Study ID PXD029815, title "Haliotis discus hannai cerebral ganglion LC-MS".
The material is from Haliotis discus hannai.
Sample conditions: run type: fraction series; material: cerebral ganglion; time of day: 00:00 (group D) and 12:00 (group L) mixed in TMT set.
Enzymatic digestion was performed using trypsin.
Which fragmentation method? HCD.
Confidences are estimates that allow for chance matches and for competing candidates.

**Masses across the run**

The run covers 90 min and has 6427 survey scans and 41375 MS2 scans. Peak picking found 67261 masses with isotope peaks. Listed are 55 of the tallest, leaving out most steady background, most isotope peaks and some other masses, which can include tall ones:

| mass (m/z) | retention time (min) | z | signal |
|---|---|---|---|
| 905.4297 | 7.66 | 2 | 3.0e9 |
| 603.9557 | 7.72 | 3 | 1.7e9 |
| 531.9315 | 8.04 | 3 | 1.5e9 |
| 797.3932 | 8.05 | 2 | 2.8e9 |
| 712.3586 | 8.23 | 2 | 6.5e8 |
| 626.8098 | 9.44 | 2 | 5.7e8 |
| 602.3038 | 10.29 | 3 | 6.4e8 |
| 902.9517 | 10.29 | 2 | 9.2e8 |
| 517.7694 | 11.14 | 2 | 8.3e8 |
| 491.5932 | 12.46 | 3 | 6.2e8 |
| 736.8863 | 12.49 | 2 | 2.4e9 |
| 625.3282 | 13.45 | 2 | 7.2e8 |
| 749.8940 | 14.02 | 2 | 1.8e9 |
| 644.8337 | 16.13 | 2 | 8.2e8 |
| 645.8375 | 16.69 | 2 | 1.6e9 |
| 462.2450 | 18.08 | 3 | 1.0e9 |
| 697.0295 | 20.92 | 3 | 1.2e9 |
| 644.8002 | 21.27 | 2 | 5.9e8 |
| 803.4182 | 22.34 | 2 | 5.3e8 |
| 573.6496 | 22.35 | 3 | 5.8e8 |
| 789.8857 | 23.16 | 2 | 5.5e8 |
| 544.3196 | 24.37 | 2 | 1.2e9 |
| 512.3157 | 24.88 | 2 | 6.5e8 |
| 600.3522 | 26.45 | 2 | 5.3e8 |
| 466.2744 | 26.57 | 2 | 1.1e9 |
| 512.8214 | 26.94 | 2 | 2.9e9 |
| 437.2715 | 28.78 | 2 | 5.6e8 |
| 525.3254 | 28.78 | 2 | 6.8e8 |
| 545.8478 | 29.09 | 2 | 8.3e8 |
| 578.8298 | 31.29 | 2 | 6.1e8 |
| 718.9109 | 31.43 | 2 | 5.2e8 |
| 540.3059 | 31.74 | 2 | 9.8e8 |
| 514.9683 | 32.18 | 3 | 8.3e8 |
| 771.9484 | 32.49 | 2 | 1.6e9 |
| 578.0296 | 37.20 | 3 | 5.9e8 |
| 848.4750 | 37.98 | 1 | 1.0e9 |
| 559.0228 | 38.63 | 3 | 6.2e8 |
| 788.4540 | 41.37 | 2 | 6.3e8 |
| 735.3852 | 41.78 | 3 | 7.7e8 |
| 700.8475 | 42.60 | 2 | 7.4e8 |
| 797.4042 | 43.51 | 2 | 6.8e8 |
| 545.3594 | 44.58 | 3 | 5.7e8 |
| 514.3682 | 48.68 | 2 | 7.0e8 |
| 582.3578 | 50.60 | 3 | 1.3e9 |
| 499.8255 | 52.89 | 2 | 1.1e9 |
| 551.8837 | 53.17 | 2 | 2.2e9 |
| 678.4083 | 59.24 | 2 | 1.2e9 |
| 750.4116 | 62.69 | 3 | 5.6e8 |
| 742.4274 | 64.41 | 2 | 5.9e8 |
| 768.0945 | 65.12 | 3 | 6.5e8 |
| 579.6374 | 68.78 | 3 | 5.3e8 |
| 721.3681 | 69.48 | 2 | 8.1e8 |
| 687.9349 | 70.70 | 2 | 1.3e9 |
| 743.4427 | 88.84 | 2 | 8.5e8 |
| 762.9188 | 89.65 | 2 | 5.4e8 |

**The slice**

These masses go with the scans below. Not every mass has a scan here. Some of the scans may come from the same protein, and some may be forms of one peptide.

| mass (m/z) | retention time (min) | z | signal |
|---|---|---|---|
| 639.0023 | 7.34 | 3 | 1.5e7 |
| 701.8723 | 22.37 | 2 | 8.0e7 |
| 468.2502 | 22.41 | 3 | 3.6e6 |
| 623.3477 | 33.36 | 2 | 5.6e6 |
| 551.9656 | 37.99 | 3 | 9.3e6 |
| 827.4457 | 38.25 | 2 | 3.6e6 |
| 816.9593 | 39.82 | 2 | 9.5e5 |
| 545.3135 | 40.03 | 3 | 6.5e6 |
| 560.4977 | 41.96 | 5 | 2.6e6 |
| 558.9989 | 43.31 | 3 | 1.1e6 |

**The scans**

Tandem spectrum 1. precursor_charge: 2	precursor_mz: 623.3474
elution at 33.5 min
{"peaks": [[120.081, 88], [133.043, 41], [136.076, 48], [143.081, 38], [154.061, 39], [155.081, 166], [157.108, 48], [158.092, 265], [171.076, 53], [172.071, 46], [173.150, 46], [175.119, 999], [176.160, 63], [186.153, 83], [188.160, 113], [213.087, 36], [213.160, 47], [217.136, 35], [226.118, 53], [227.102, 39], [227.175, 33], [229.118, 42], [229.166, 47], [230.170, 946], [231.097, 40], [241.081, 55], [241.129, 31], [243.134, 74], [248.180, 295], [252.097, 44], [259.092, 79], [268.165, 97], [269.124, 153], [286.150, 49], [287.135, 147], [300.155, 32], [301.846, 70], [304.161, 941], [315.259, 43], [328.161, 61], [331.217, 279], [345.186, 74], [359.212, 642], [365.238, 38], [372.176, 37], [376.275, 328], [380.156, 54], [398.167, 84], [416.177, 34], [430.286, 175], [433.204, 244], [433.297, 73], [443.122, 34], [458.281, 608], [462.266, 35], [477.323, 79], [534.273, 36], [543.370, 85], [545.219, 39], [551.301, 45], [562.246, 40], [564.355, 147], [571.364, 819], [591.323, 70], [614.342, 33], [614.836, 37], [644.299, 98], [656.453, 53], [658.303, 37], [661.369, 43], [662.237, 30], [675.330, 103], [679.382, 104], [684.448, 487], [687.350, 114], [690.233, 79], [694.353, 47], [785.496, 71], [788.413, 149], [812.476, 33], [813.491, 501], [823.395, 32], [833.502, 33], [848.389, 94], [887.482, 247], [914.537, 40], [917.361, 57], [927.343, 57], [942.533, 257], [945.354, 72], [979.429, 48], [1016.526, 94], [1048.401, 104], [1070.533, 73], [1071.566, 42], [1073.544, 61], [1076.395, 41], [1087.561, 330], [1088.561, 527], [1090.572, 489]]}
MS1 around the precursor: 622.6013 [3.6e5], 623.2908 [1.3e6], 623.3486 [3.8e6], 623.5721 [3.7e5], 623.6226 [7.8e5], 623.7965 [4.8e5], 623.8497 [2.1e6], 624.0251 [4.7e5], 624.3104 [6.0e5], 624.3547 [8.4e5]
Annotated peaks: {"y1": 175.119, "intact tag": 230.170, "y2": 304.161, "b3": 571.364, "b1": 359.212, "b2": 458.281, "b5": 813.491, "b4": 684.448, "a1": 331.217, "y1-NH3": 158.092, "b6": 942.533, "y7": 887.482, "y3": 433.204, "a2": 430.286, "y6": 788.413, "y2-NH3": 287.135, "y5": 675.330, "a3": 543.370, "EE internal": 259.092, "LE internal": 243.134, "a5": 785.496, "EE-H2O internal": 241.081, "a4": 656.453, "y2-H2O": 286.150, "y1-H2O": 157.108, "VL internal": 213.160, "b7": 1071.566, "a6": 914.537, "y4": 562.246, "EE-CO internal": 231.097, "y4-NH3": 545.219, "y5-NH3": 658.303, "LEE internal": 372.176, "precursor-NH3^2": 614.836, "y3-NH3": 416.177, "LL internal": 227.175, "precursor-H2O^2": 614.342}
ID: [+229.1629]-EVLLEEER (confidence 0.99)
From: Paramyosin (A0A286QYA2, Haliotis discus)

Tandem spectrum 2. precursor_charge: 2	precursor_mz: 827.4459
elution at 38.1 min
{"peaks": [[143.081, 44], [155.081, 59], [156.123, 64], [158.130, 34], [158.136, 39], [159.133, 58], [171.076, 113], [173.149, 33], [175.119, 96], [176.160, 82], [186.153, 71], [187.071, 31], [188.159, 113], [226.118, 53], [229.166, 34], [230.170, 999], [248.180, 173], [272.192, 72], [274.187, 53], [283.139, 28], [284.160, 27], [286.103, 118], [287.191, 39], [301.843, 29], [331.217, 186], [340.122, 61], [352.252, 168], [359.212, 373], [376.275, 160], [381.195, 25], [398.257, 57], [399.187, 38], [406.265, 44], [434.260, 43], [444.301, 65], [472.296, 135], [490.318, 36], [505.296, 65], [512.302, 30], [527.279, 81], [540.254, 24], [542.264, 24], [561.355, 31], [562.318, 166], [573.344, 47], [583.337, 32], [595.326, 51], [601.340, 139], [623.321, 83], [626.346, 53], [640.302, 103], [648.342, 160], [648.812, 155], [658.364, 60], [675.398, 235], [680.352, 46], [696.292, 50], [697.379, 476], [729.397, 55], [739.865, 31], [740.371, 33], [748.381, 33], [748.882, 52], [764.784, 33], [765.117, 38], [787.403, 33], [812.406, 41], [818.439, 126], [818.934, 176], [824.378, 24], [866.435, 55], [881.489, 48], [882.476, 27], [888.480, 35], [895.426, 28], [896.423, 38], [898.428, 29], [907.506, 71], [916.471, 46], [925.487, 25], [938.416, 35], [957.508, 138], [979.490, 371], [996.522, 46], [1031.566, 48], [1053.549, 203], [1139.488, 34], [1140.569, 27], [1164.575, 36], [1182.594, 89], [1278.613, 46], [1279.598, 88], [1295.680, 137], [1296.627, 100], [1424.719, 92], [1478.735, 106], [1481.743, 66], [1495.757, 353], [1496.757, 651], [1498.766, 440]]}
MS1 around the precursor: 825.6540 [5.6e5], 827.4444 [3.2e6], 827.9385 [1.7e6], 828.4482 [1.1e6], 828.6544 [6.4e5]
Annotated peaks: {"intact tag": 230.170, "b1": 359.212, "b7": 979.490, "y4": 675.398, "y8": 1053.549, "a1": 331.217, "precursor-NH3^2": 818.934, "y1": 376.275, "y10^2": 648.342, "b3": 601.340, "y10": 1295.680, "b2": 472.296, "precursor-H2O^2": 818.439, "y9": 1182.594, "y8^2": 527.279, "a2": 444.301, "b4": 658.364, "b5": 729.397, "a3": 573.344, "y7": 996.522, "b10": 1278.613, "y5": 812.406, "y2": 490.318, "b9": 1164.575, "y3": 561.355, "y6": 925.487}
ID: [+229.1629]-ELEGALDNANK[+229.1629] and a sodium ion in place of a proton (+21.982 Da), position not fixed by the fragments (confidence 0.90)
From: Paramyosin (A0A286QYA2, Haliotis discus)

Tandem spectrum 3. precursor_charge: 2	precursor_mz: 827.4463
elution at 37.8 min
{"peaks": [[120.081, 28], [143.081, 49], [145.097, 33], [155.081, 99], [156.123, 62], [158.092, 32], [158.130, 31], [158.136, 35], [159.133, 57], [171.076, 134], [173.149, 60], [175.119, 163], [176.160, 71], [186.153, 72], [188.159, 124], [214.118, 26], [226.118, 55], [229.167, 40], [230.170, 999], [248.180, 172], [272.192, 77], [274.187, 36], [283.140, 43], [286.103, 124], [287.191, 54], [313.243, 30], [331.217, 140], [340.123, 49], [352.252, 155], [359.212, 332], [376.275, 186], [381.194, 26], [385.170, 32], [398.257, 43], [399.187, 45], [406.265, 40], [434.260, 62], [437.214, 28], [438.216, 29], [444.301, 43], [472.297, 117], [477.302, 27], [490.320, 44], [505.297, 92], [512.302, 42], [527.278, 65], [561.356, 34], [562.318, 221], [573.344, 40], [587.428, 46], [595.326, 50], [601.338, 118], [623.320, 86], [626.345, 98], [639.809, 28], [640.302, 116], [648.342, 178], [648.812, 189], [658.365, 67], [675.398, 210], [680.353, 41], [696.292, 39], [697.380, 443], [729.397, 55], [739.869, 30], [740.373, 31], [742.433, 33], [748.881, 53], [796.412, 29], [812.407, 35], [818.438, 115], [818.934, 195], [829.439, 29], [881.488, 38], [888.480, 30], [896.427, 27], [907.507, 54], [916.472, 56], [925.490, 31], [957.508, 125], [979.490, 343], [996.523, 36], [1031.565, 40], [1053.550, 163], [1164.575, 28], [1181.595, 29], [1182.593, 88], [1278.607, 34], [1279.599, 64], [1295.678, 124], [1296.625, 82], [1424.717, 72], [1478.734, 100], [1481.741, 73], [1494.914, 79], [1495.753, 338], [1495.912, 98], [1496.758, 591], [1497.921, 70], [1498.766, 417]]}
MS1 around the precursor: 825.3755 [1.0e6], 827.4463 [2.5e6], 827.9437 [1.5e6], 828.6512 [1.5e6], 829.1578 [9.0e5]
Same precursor as scan 2 and at about the same time. Recurring here: scan 2's y5, y6, y7, y8, y8^2, y9, y10 and y10^2.
Annotated peaks: {"intact tag": 230.170, "b7": 979.490, "b1": 359.212, "y4": 675.398, "precursor-NH3^2": 818.934, "y1": 376.275, "y10^2": 648.342, "y8": 1053.550, "a1": 331.217, "y10": 1295.678, "b3": 601.338, "b2": 472.297, "precursor-H2O^2": 818.438, "y9": 1182.593, "b4": 658.365, "y8^2": 527.278, "b5": 729.397, "y2": 490.320, "a2": 444.301, "a3": 573.344, "y7": 996.523, "y5": 812.407, "y3": 561.356, "b10": 1278.607, "y6": 925.490, "b9": 1164.575}
ID: [+229.1629]-ELEGALDNANK[+229.1629] with a sodium ion in place of a proton (+21.982 Da); the site is not settled (confidence 0.90)
From: Paramyosin (A0A286QYA2, Haliotis discus)

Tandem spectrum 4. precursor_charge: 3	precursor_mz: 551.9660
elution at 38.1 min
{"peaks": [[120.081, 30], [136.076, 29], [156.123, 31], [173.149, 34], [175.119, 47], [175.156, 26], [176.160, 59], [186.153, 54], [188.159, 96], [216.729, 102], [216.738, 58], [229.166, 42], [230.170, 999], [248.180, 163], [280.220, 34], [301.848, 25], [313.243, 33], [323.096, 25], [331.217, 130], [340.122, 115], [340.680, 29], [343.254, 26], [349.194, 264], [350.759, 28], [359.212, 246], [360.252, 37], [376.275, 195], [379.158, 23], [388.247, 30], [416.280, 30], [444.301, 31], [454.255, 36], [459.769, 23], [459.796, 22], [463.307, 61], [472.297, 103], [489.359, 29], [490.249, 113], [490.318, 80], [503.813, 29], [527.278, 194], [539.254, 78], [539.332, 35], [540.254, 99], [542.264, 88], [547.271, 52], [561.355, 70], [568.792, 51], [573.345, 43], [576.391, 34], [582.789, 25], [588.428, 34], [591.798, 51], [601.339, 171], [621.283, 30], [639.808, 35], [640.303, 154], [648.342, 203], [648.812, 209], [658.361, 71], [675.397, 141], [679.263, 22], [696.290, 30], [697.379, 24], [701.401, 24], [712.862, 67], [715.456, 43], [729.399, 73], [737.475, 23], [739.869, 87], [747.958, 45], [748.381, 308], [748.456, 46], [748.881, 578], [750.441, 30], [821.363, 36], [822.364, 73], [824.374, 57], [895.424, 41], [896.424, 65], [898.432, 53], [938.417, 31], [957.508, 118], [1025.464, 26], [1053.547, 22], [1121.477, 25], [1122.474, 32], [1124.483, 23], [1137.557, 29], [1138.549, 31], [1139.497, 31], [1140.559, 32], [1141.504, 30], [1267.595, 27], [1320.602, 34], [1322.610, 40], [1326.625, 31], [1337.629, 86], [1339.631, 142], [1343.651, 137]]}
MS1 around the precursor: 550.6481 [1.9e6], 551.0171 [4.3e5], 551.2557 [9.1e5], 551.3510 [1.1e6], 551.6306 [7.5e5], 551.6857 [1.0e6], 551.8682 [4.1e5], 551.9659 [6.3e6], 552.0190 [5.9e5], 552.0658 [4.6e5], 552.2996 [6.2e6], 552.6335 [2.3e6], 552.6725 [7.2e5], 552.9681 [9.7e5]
The same neutral mass and time as scan 2, whose b4, b5, y2, y3, y4, y8, y8^2 and y10^2 recur. So it is probably the same peptide, although on its own this scan gives no match.
Annotated peaks: -
ID: no peptide assigned

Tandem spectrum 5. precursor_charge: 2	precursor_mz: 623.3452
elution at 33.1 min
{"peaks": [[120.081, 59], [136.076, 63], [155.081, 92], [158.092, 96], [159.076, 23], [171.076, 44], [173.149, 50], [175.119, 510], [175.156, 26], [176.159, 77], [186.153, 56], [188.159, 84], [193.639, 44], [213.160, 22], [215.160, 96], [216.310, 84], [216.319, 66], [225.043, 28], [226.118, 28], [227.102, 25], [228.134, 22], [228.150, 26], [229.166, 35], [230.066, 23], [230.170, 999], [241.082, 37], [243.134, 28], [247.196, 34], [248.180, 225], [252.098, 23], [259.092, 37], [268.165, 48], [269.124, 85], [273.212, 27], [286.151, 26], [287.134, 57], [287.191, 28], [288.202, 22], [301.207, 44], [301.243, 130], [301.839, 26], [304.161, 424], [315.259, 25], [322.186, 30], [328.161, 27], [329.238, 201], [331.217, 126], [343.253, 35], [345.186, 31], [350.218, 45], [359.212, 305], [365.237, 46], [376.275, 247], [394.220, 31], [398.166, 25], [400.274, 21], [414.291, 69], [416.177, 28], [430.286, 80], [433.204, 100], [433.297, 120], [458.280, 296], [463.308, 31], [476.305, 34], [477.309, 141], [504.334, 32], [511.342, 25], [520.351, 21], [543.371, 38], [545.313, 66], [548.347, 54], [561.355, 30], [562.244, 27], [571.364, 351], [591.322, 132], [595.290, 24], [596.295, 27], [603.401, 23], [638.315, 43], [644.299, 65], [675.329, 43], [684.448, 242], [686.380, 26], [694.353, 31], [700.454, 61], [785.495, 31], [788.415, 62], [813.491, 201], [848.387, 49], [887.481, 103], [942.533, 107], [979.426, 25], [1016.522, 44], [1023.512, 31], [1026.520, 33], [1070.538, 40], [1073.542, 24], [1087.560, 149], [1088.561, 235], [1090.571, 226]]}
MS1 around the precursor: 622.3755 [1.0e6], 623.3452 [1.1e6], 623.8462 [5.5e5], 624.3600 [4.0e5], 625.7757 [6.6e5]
Same precursor as scan 1 and at about the same time. Recurring here: scan 1's b6, y1, y2, y3, y4, y5, y6 and y7.
Annotated peaks: {"intact tag": 230.170, "y1": 175.119, "y2": 304.161, "b3": 571.364, "b1": 359.212, "b2": 458.280, "b4": 684.448, "b5": 813.491, "a1": 331.217, "b6": 942.533, "y7": 887.481, "y3": 433.204, "y1-NH3": 158.092, "a2": 430.286, "y6": 788.415, "y2-NH3": 287.134, "y5": 675.329, "a3": 543.371, "a5": 785.495, "y3-NH3": 416.177, "y4": 562.244, "y2-H2O": 286.151}
ID: [+229.1629]-EVLLEEER (confidence 0.90)
From: Paramyosin (A0A286QYA2, Haliotis discus)

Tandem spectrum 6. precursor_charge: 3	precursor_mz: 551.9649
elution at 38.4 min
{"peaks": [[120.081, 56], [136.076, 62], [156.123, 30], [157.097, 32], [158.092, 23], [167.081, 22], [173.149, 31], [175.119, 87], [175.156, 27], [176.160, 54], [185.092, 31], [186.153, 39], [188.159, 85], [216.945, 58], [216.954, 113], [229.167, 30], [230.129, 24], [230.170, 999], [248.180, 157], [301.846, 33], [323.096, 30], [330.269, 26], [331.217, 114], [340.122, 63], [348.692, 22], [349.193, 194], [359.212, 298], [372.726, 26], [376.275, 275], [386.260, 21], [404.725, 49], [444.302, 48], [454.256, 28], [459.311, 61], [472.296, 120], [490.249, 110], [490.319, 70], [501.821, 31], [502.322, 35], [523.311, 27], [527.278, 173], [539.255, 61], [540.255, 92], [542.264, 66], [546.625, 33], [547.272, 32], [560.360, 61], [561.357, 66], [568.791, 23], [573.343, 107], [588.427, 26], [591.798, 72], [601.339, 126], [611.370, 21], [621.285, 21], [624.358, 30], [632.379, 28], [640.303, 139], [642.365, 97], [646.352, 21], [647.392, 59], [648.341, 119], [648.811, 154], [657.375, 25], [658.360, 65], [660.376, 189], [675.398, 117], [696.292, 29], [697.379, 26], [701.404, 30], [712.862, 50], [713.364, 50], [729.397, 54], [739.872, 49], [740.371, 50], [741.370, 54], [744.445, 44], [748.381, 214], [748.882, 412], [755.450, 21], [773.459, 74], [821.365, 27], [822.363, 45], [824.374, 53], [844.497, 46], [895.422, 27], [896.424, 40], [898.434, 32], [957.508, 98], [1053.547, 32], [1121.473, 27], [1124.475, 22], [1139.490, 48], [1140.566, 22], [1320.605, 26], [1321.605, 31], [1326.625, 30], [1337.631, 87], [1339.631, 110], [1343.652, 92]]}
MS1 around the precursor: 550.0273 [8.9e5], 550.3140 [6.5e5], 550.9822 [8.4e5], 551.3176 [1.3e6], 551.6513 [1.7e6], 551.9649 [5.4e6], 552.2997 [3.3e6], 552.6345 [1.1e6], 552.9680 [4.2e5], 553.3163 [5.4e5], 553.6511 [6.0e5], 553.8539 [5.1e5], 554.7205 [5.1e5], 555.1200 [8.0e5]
The same neutral mass and time as scan 2, whose b4, b5, y2, y3, y4, y8, y8^2 and y10^2 are here too. So this is probably the same peptide, although on its own this scan gives no match.
Annotated peaks: -
ID: no peptide assigned

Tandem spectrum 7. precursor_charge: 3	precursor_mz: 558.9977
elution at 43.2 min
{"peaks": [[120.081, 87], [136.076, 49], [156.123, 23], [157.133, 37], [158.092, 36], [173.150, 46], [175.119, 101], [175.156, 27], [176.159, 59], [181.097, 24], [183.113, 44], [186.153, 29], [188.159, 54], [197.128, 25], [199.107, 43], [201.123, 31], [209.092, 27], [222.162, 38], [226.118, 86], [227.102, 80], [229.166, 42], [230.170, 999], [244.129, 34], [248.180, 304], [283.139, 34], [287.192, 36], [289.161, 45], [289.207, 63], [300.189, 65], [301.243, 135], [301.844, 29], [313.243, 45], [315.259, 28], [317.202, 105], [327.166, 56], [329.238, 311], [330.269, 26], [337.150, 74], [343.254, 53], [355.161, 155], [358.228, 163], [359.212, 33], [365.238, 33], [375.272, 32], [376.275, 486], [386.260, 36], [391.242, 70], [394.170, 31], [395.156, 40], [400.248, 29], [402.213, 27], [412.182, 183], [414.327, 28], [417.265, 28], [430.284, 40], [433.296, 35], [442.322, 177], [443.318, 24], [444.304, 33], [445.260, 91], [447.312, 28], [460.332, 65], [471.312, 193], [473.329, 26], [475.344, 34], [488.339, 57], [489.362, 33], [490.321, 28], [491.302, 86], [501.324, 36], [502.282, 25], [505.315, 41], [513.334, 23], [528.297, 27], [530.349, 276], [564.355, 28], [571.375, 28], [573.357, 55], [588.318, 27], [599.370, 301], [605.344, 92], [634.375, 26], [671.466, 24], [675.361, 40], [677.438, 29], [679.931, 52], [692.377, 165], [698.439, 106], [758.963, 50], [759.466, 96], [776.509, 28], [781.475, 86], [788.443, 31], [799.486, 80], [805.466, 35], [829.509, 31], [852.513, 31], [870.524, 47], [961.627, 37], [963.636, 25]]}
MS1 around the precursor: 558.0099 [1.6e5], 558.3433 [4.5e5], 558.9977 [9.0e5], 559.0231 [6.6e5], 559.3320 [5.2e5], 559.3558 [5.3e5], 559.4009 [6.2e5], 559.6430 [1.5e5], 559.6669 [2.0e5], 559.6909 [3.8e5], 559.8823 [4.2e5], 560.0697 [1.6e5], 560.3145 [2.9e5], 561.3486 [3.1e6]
Annotated peaks: {"intact tag": 230.170, "y1": 376.275, "b3": 599.370, "b2": 471.312, "y4": 692.377, "b1": 358.228, "b4": 698.439, "y3": 605.344, "y2": 491.302, "b5-H2O": 781.475, "b5": 799.486, "b6": 870.524, "y5": 805.466, "b6-H2O": 852.513, "a3": 571.375, "y3-NH3": 588.318, "a2": 443.318}
ID: [+229.1629]-QIQVTALSNDK[+229.1629] (confidence 0.99)
From: Paramyosin (A0A286QYA2, Haliotis discus)

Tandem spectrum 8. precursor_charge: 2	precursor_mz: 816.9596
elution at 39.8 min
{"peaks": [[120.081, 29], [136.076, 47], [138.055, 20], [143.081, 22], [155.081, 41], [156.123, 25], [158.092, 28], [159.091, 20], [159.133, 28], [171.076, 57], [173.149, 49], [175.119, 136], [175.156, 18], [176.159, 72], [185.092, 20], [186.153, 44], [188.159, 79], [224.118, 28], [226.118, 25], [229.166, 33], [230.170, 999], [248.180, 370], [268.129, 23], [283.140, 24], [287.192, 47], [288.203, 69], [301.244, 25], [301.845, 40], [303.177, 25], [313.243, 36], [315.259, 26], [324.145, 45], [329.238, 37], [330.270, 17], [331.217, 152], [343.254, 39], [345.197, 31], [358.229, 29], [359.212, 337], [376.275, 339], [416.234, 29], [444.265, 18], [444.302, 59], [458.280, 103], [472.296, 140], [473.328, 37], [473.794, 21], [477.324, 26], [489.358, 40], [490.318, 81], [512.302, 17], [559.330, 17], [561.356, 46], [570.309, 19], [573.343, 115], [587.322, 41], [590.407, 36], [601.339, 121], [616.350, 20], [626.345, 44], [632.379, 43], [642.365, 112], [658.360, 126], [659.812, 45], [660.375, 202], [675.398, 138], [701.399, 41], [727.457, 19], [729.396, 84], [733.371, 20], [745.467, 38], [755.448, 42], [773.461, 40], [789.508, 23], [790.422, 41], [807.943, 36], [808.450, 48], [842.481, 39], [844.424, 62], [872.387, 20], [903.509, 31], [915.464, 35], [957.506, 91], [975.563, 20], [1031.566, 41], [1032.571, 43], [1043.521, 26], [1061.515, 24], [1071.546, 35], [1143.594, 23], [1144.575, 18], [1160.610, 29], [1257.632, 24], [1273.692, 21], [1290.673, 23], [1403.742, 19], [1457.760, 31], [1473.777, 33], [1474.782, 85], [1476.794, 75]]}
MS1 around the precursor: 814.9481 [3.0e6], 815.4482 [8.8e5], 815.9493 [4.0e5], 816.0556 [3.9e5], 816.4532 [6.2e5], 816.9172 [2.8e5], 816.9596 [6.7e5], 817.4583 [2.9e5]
Annotated peaks: {"intact tag": 230.170, "y1": 376.275, "b1": 359.212, "a1": 331.217, "b2": 472.296, "y4": 675.398, "b4": 658.360, "b3": 601.339, "a3": 573.343, "b7": 957.506, "b5": 729.396, "y2": 490.318, "a2": 444.302, "precursor-NH3^2 isotope": 808.450, "y3": 561.356, "y8 isotope": 1032.571, "y5": 790.422, "a5": 701.399, "y8": 1031.566, "b6": 842.481, "precursor-NH3^2": 807.943, "b8": 1071.546, "y6": 903.509, "y9": 1160.610, "y10": 1273.692}
ID: [+229.1629]-ELEGALDNANK[+229.1629] at M+1 (confidence 0.99)
From: Paramyosin (A0A286QYA2, Haliotis discus)

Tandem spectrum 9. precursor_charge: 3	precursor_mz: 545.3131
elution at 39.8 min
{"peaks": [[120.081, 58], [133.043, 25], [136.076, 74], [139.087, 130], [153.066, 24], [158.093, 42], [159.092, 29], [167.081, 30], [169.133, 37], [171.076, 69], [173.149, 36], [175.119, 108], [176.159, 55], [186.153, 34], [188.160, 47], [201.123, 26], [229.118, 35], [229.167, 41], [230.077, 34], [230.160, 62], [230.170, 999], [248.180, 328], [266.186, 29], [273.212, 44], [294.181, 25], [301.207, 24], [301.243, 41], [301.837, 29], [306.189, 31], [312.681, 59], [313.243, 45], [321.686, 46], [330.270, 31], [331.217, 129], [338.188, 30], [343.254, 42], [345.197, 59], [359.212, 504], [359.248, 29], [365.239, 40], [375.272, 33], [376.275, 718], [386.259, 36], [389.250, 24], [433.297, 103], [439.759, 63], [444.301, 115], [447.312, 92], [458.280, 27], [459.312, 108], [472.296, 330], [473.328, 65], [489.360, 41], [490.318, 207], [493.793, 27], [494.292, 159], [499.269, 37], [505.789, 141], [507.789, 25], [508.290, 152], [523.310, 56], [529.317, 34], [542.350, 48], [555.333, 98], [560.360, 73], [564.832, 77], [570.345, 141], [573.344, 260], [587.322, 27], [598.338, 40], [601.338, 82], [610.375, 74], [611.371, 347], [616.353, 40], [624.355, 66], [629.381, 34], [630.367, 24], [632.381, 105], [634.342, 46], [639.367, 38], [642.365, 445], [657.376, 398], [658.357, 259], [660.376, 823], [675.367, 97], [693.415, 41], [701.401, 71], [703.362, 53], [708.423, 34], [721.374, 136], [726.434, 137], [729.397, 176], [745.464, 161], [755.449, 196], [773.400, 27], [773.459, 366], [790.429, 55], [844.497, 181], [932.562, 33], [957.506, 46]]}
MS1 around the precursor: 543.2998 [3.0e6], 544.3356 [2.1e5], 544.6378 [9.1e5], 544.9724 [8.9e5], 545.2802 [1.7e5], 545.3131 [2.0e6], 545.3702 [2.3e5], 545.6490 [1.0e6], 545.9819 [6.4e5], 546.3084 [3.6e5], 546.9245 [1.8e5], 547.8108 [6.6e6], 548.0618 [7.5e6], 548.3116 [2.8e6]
Annotated peaks: {"intact tag": 230.170, "y1": 376.275, "b1": 359.212, "b2": 472.296, "a3": 573.344, "b4": 658.357, "y2": 490.318, "b5": 729.397, "a1": 331.217, "a2": 444.301, "b3": 601.338, "a5": 701.401, "y5": 790.429, "b7": 957.506, "y1-NH3": 359.248, "y5-NH3": 773.400, "a4": 630.367}
ID: [+229.1629]-ELEGALDNANK[+229.1629] at M+2 (confidence 0.90)
From: Paramyosin (A0A286QYA2, Haliotis discus)

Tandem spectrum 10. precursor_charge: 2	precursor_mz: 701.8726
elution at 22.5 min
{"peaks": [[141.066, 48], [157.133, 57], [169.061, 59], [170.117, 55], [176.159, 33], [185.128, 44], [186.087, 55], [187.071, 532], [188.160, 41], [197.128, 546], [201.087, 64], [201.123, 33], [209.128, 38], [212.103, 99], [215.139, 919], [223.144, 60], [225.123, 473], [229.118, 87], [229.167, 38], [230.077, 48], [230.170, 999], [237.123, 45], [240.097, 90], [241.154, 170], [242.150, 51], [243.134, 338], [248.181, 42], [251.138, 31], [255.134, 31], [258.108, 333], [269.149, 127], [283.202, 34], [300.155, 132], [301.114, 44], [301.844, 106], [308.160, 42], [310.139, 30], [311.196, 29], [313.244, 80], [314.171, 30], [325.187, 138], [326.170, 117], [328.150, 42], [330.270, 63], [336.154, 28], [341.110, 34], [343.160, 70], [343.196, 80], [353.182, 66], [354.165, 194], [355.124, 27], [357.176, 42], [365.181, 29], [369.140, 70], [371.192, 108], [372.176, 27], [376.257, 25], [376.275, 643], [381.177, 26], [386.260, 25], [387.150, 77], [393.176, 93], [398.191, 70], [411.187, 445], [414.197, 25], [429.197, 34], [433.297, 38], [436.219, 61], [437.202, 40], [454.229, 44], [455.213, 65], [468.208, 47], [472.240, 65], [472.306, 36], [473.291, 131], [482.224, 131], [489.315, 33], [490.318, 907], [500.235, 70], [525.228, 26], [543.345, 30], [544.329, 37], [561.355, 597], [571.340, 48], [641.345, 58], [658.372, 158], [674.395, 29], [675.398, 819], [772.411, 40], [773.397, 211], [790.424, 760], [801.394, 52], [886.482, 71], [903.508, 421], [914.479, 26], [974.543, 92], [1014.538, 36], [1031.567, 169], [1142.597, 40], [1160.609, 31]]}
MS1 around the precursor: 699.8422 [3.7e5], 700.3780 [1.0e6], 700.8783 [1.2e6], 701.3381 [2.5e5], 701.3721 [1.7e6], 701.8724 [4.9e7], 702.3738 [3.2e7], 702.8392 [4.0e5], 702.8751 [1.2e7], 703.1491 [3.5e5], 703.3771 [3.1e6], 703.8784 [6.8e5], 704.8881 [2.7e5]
Compared with scan 2, this peptide measures about 251.15 Da lighter. Shared peaks include that scan's y1, y2, y3 and y4.
Annotated peaks: {"intact tag": 230.170, "a2": 215.139, "y2": 490.318, "y4": 675.398, "y5": 790.424, "y1": 376.275, "y3": 561.355, "EG internal": 187.071, "b2-H2O": 225.123, "b4-H2O": 411.187, "y6": 903.508, "b2": 243.134, "EGA internal": 258.108, "y5-NH3": 773.397, "b3-H2O": 354.165, "y8": 1031.567, "y4-NH3": 658.372, "LEG internal": 300.155, "b5-H2O": 482.224, "y2-NH3": 473.291, "LEGA internal": 371.192, "y7": 974.543, "EGA-H2O internal": 240.097, "LD internal": 229.118, "y6-NH3": 886.482, "LDN internal": 343.160, "b5": 500.235, "a5": 472.240, "EG-H2O internal": 169.061, "AL-CO internal": 157.133, "NA internal": 186.087, "GAL internal": 242.150, "DN internal": 230.077, "AL internal": 185.128, "DNA internal": 301.114, "GALD internal": 357.176, "y5-H2O": 772.411, "y9-H2O": 1142.597, "y3-NH3": 544.329, "y2-H2O": 472.306, "y8-NH3": 1014.538, "b4": 429.197, "LD-CO internal": 201.123, "y9": 1160.609, "y3-H2O": 543.345, "b3": 372.176, "ALDN internal": 414.197}
ID: ELEGALDNANK[+229.1629] (confidence 0.99)
From: Paramyosin (A0A286QYA2, Haliotis discus)

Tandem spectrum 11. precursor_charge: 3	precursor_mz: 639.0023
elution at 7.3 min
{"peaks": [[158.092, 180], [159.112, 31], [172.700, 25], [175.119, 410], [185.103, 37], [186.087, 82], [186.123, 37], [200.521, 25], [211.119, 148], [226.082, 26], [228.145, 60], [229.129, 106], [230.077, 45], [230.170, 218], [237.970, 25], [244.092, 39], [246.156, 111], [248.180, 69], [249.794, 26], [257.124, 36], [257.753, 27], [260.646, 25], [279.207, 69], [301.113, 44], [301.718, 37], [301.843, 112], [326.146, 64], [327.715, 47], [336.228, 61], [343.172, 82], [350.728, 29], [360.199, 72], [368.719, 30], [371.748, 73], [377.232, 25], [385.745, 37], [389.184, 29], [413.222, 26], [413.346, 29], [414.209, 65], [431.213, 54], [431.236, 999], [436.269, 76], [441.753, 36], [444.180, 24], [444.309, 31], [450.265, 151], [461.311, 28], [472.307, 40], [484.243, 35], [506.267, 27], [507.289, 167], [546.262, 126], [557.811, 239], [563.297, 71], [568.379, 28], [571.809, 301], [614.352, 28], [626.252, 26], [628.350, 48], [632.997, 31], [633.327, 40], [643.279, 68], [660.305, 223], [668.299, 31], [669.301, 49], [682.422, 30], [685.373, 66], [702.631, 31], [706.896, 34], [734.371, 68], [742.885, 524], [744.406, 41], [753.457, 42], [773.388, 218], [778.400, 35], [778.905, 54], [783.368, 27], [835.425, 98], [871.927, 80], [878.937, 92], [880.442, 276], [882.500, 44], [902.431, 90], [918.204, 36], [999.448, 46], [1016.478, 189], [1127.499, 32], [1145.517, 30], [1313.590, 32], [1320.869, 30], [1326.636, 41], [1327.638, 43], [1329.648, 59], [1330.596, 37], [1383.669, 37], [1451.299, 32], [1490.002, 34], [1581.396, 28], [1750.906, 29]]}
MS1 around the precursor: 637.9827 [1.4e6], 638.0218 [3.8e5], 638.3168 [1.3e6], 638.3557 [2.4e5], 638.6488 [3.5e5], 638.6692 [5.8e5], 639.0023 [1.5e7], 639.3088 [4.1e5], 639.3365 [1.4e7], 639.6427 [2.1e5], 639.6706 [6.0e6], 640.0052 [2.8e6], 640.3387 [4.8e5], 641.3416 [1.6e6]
Annotated peaks: {"y4": 431.236, "b11^2": 742.885, "y1": 175.119, "b8^2": 571.809, "y6": 660.305, "intact tag": 230.170, "y7": 773.388, "y9": 1016.478, "y1-NH3": 158.092, "b7^2": 507.289, "b6^2": 450.265, "b2-NH3": 211.119, "y5": 546.262, "y2": 246.156, "y2-NH3": 229.129, "b13^2": 835.425, "y8": 902.431, "NA internal": 186.087, "y3-NH3": 343.172, "y3": 360.199, "b8-NH3^2": 563.297, "b11-NH3^2": 734.371, "y6-NH3": 643.279, "b10^2": 685.373, "y4-NH3": 414.209, "b2": 228.145, "b12^2 isotope": 778.905, "b9^2": 628.350, "y9-NH3": 999.448, "ND internal": 230.077, "b6-NH3": 882.500, "NDA internal": 301.113, "b5-NH3": 753.457, "precursor-NH3^3": 633.327, "K[+229.1629]N internal": 472.307, "EN internal": 244.092, "y12": 1330.596, "b5^2": 385.745, "b6-NH3^2": 441.753, "ANA internal": 257.124, "b12^2": 778.400, "y10-H2O": 1127.499, "K[+229.1629]N-CO internal": 444.309, "precursor-H2O^3": 632.997, "b4-NH3": 682.422, "y10": 1145.517, "b3-NH3": 568.379, "y4-H2O": 413.222, "EN-H2O internal": 226.082, "b5-NH3^2": 377.232}
ID: ARK[+229.1629]NAENELNDANAR (confidence 0.99)
From: Paramyosin (A0A286QYA2, Haliotis discus)

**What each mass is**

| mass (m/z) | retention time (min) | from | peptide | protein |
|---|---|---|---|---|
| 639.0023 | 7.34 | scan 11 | ARK[+229.1629]NAENELNDANAR | Paramyosin (A0A286QYA2) |
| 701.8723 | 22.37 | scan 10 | ELEGALDNANK[+229.1629] | Paramyosin (A0A286QYA2) |
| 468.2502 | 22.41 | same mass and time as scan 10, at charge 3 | ELEGALDNANK[+229.1629] | Paramyosin (A0A286QYA2) |
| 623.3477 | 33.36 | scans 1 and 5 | [+229.1629]-EVLLEEER | Paramyosin (A0A286QYA2) |
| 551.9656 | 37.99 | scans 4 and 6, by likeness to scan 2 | [+229.1629]-ELEGALDNANK[+229.1629] and a sodium ion in place of a proton (+21.982 Da), position not fixed by the fragments | Paramyosin (A0A286QYA2) |
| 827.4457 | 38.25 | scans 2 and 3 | [+229.1629]-ELEGALDNANK[+229.1629] plus a sodium ion in place of a proton (+21.982 Da), site not determined | Paramyosin (A0A286QYA2) |
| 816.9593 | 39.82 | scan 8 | [+229.1629]-ELEGALDNANK[+229.1629] at M+1 | Paramyosin (A0A286QYA2) |
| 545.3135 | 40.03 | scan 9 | [+229.1629]-ELEGALDNANK[+229.1629] at M+2 | Paramyosin (A0A286QYA2) |
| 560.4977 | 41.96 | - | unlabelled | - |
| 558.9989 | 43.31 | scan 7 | [+229.1629]-QIQVTALSNDK[+229.1629] | Paramyosin (A0A286QYA2) |

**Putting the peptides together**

- Scans 1, 2, 3, 5, 7, 8, 9, 10 and 11: 4 peptides of Paramyosin (A0A286QYA2, Haliotis discus). These scans cover residues 547-557, 577-584, 621-635 and 640-650 of its 860 residues.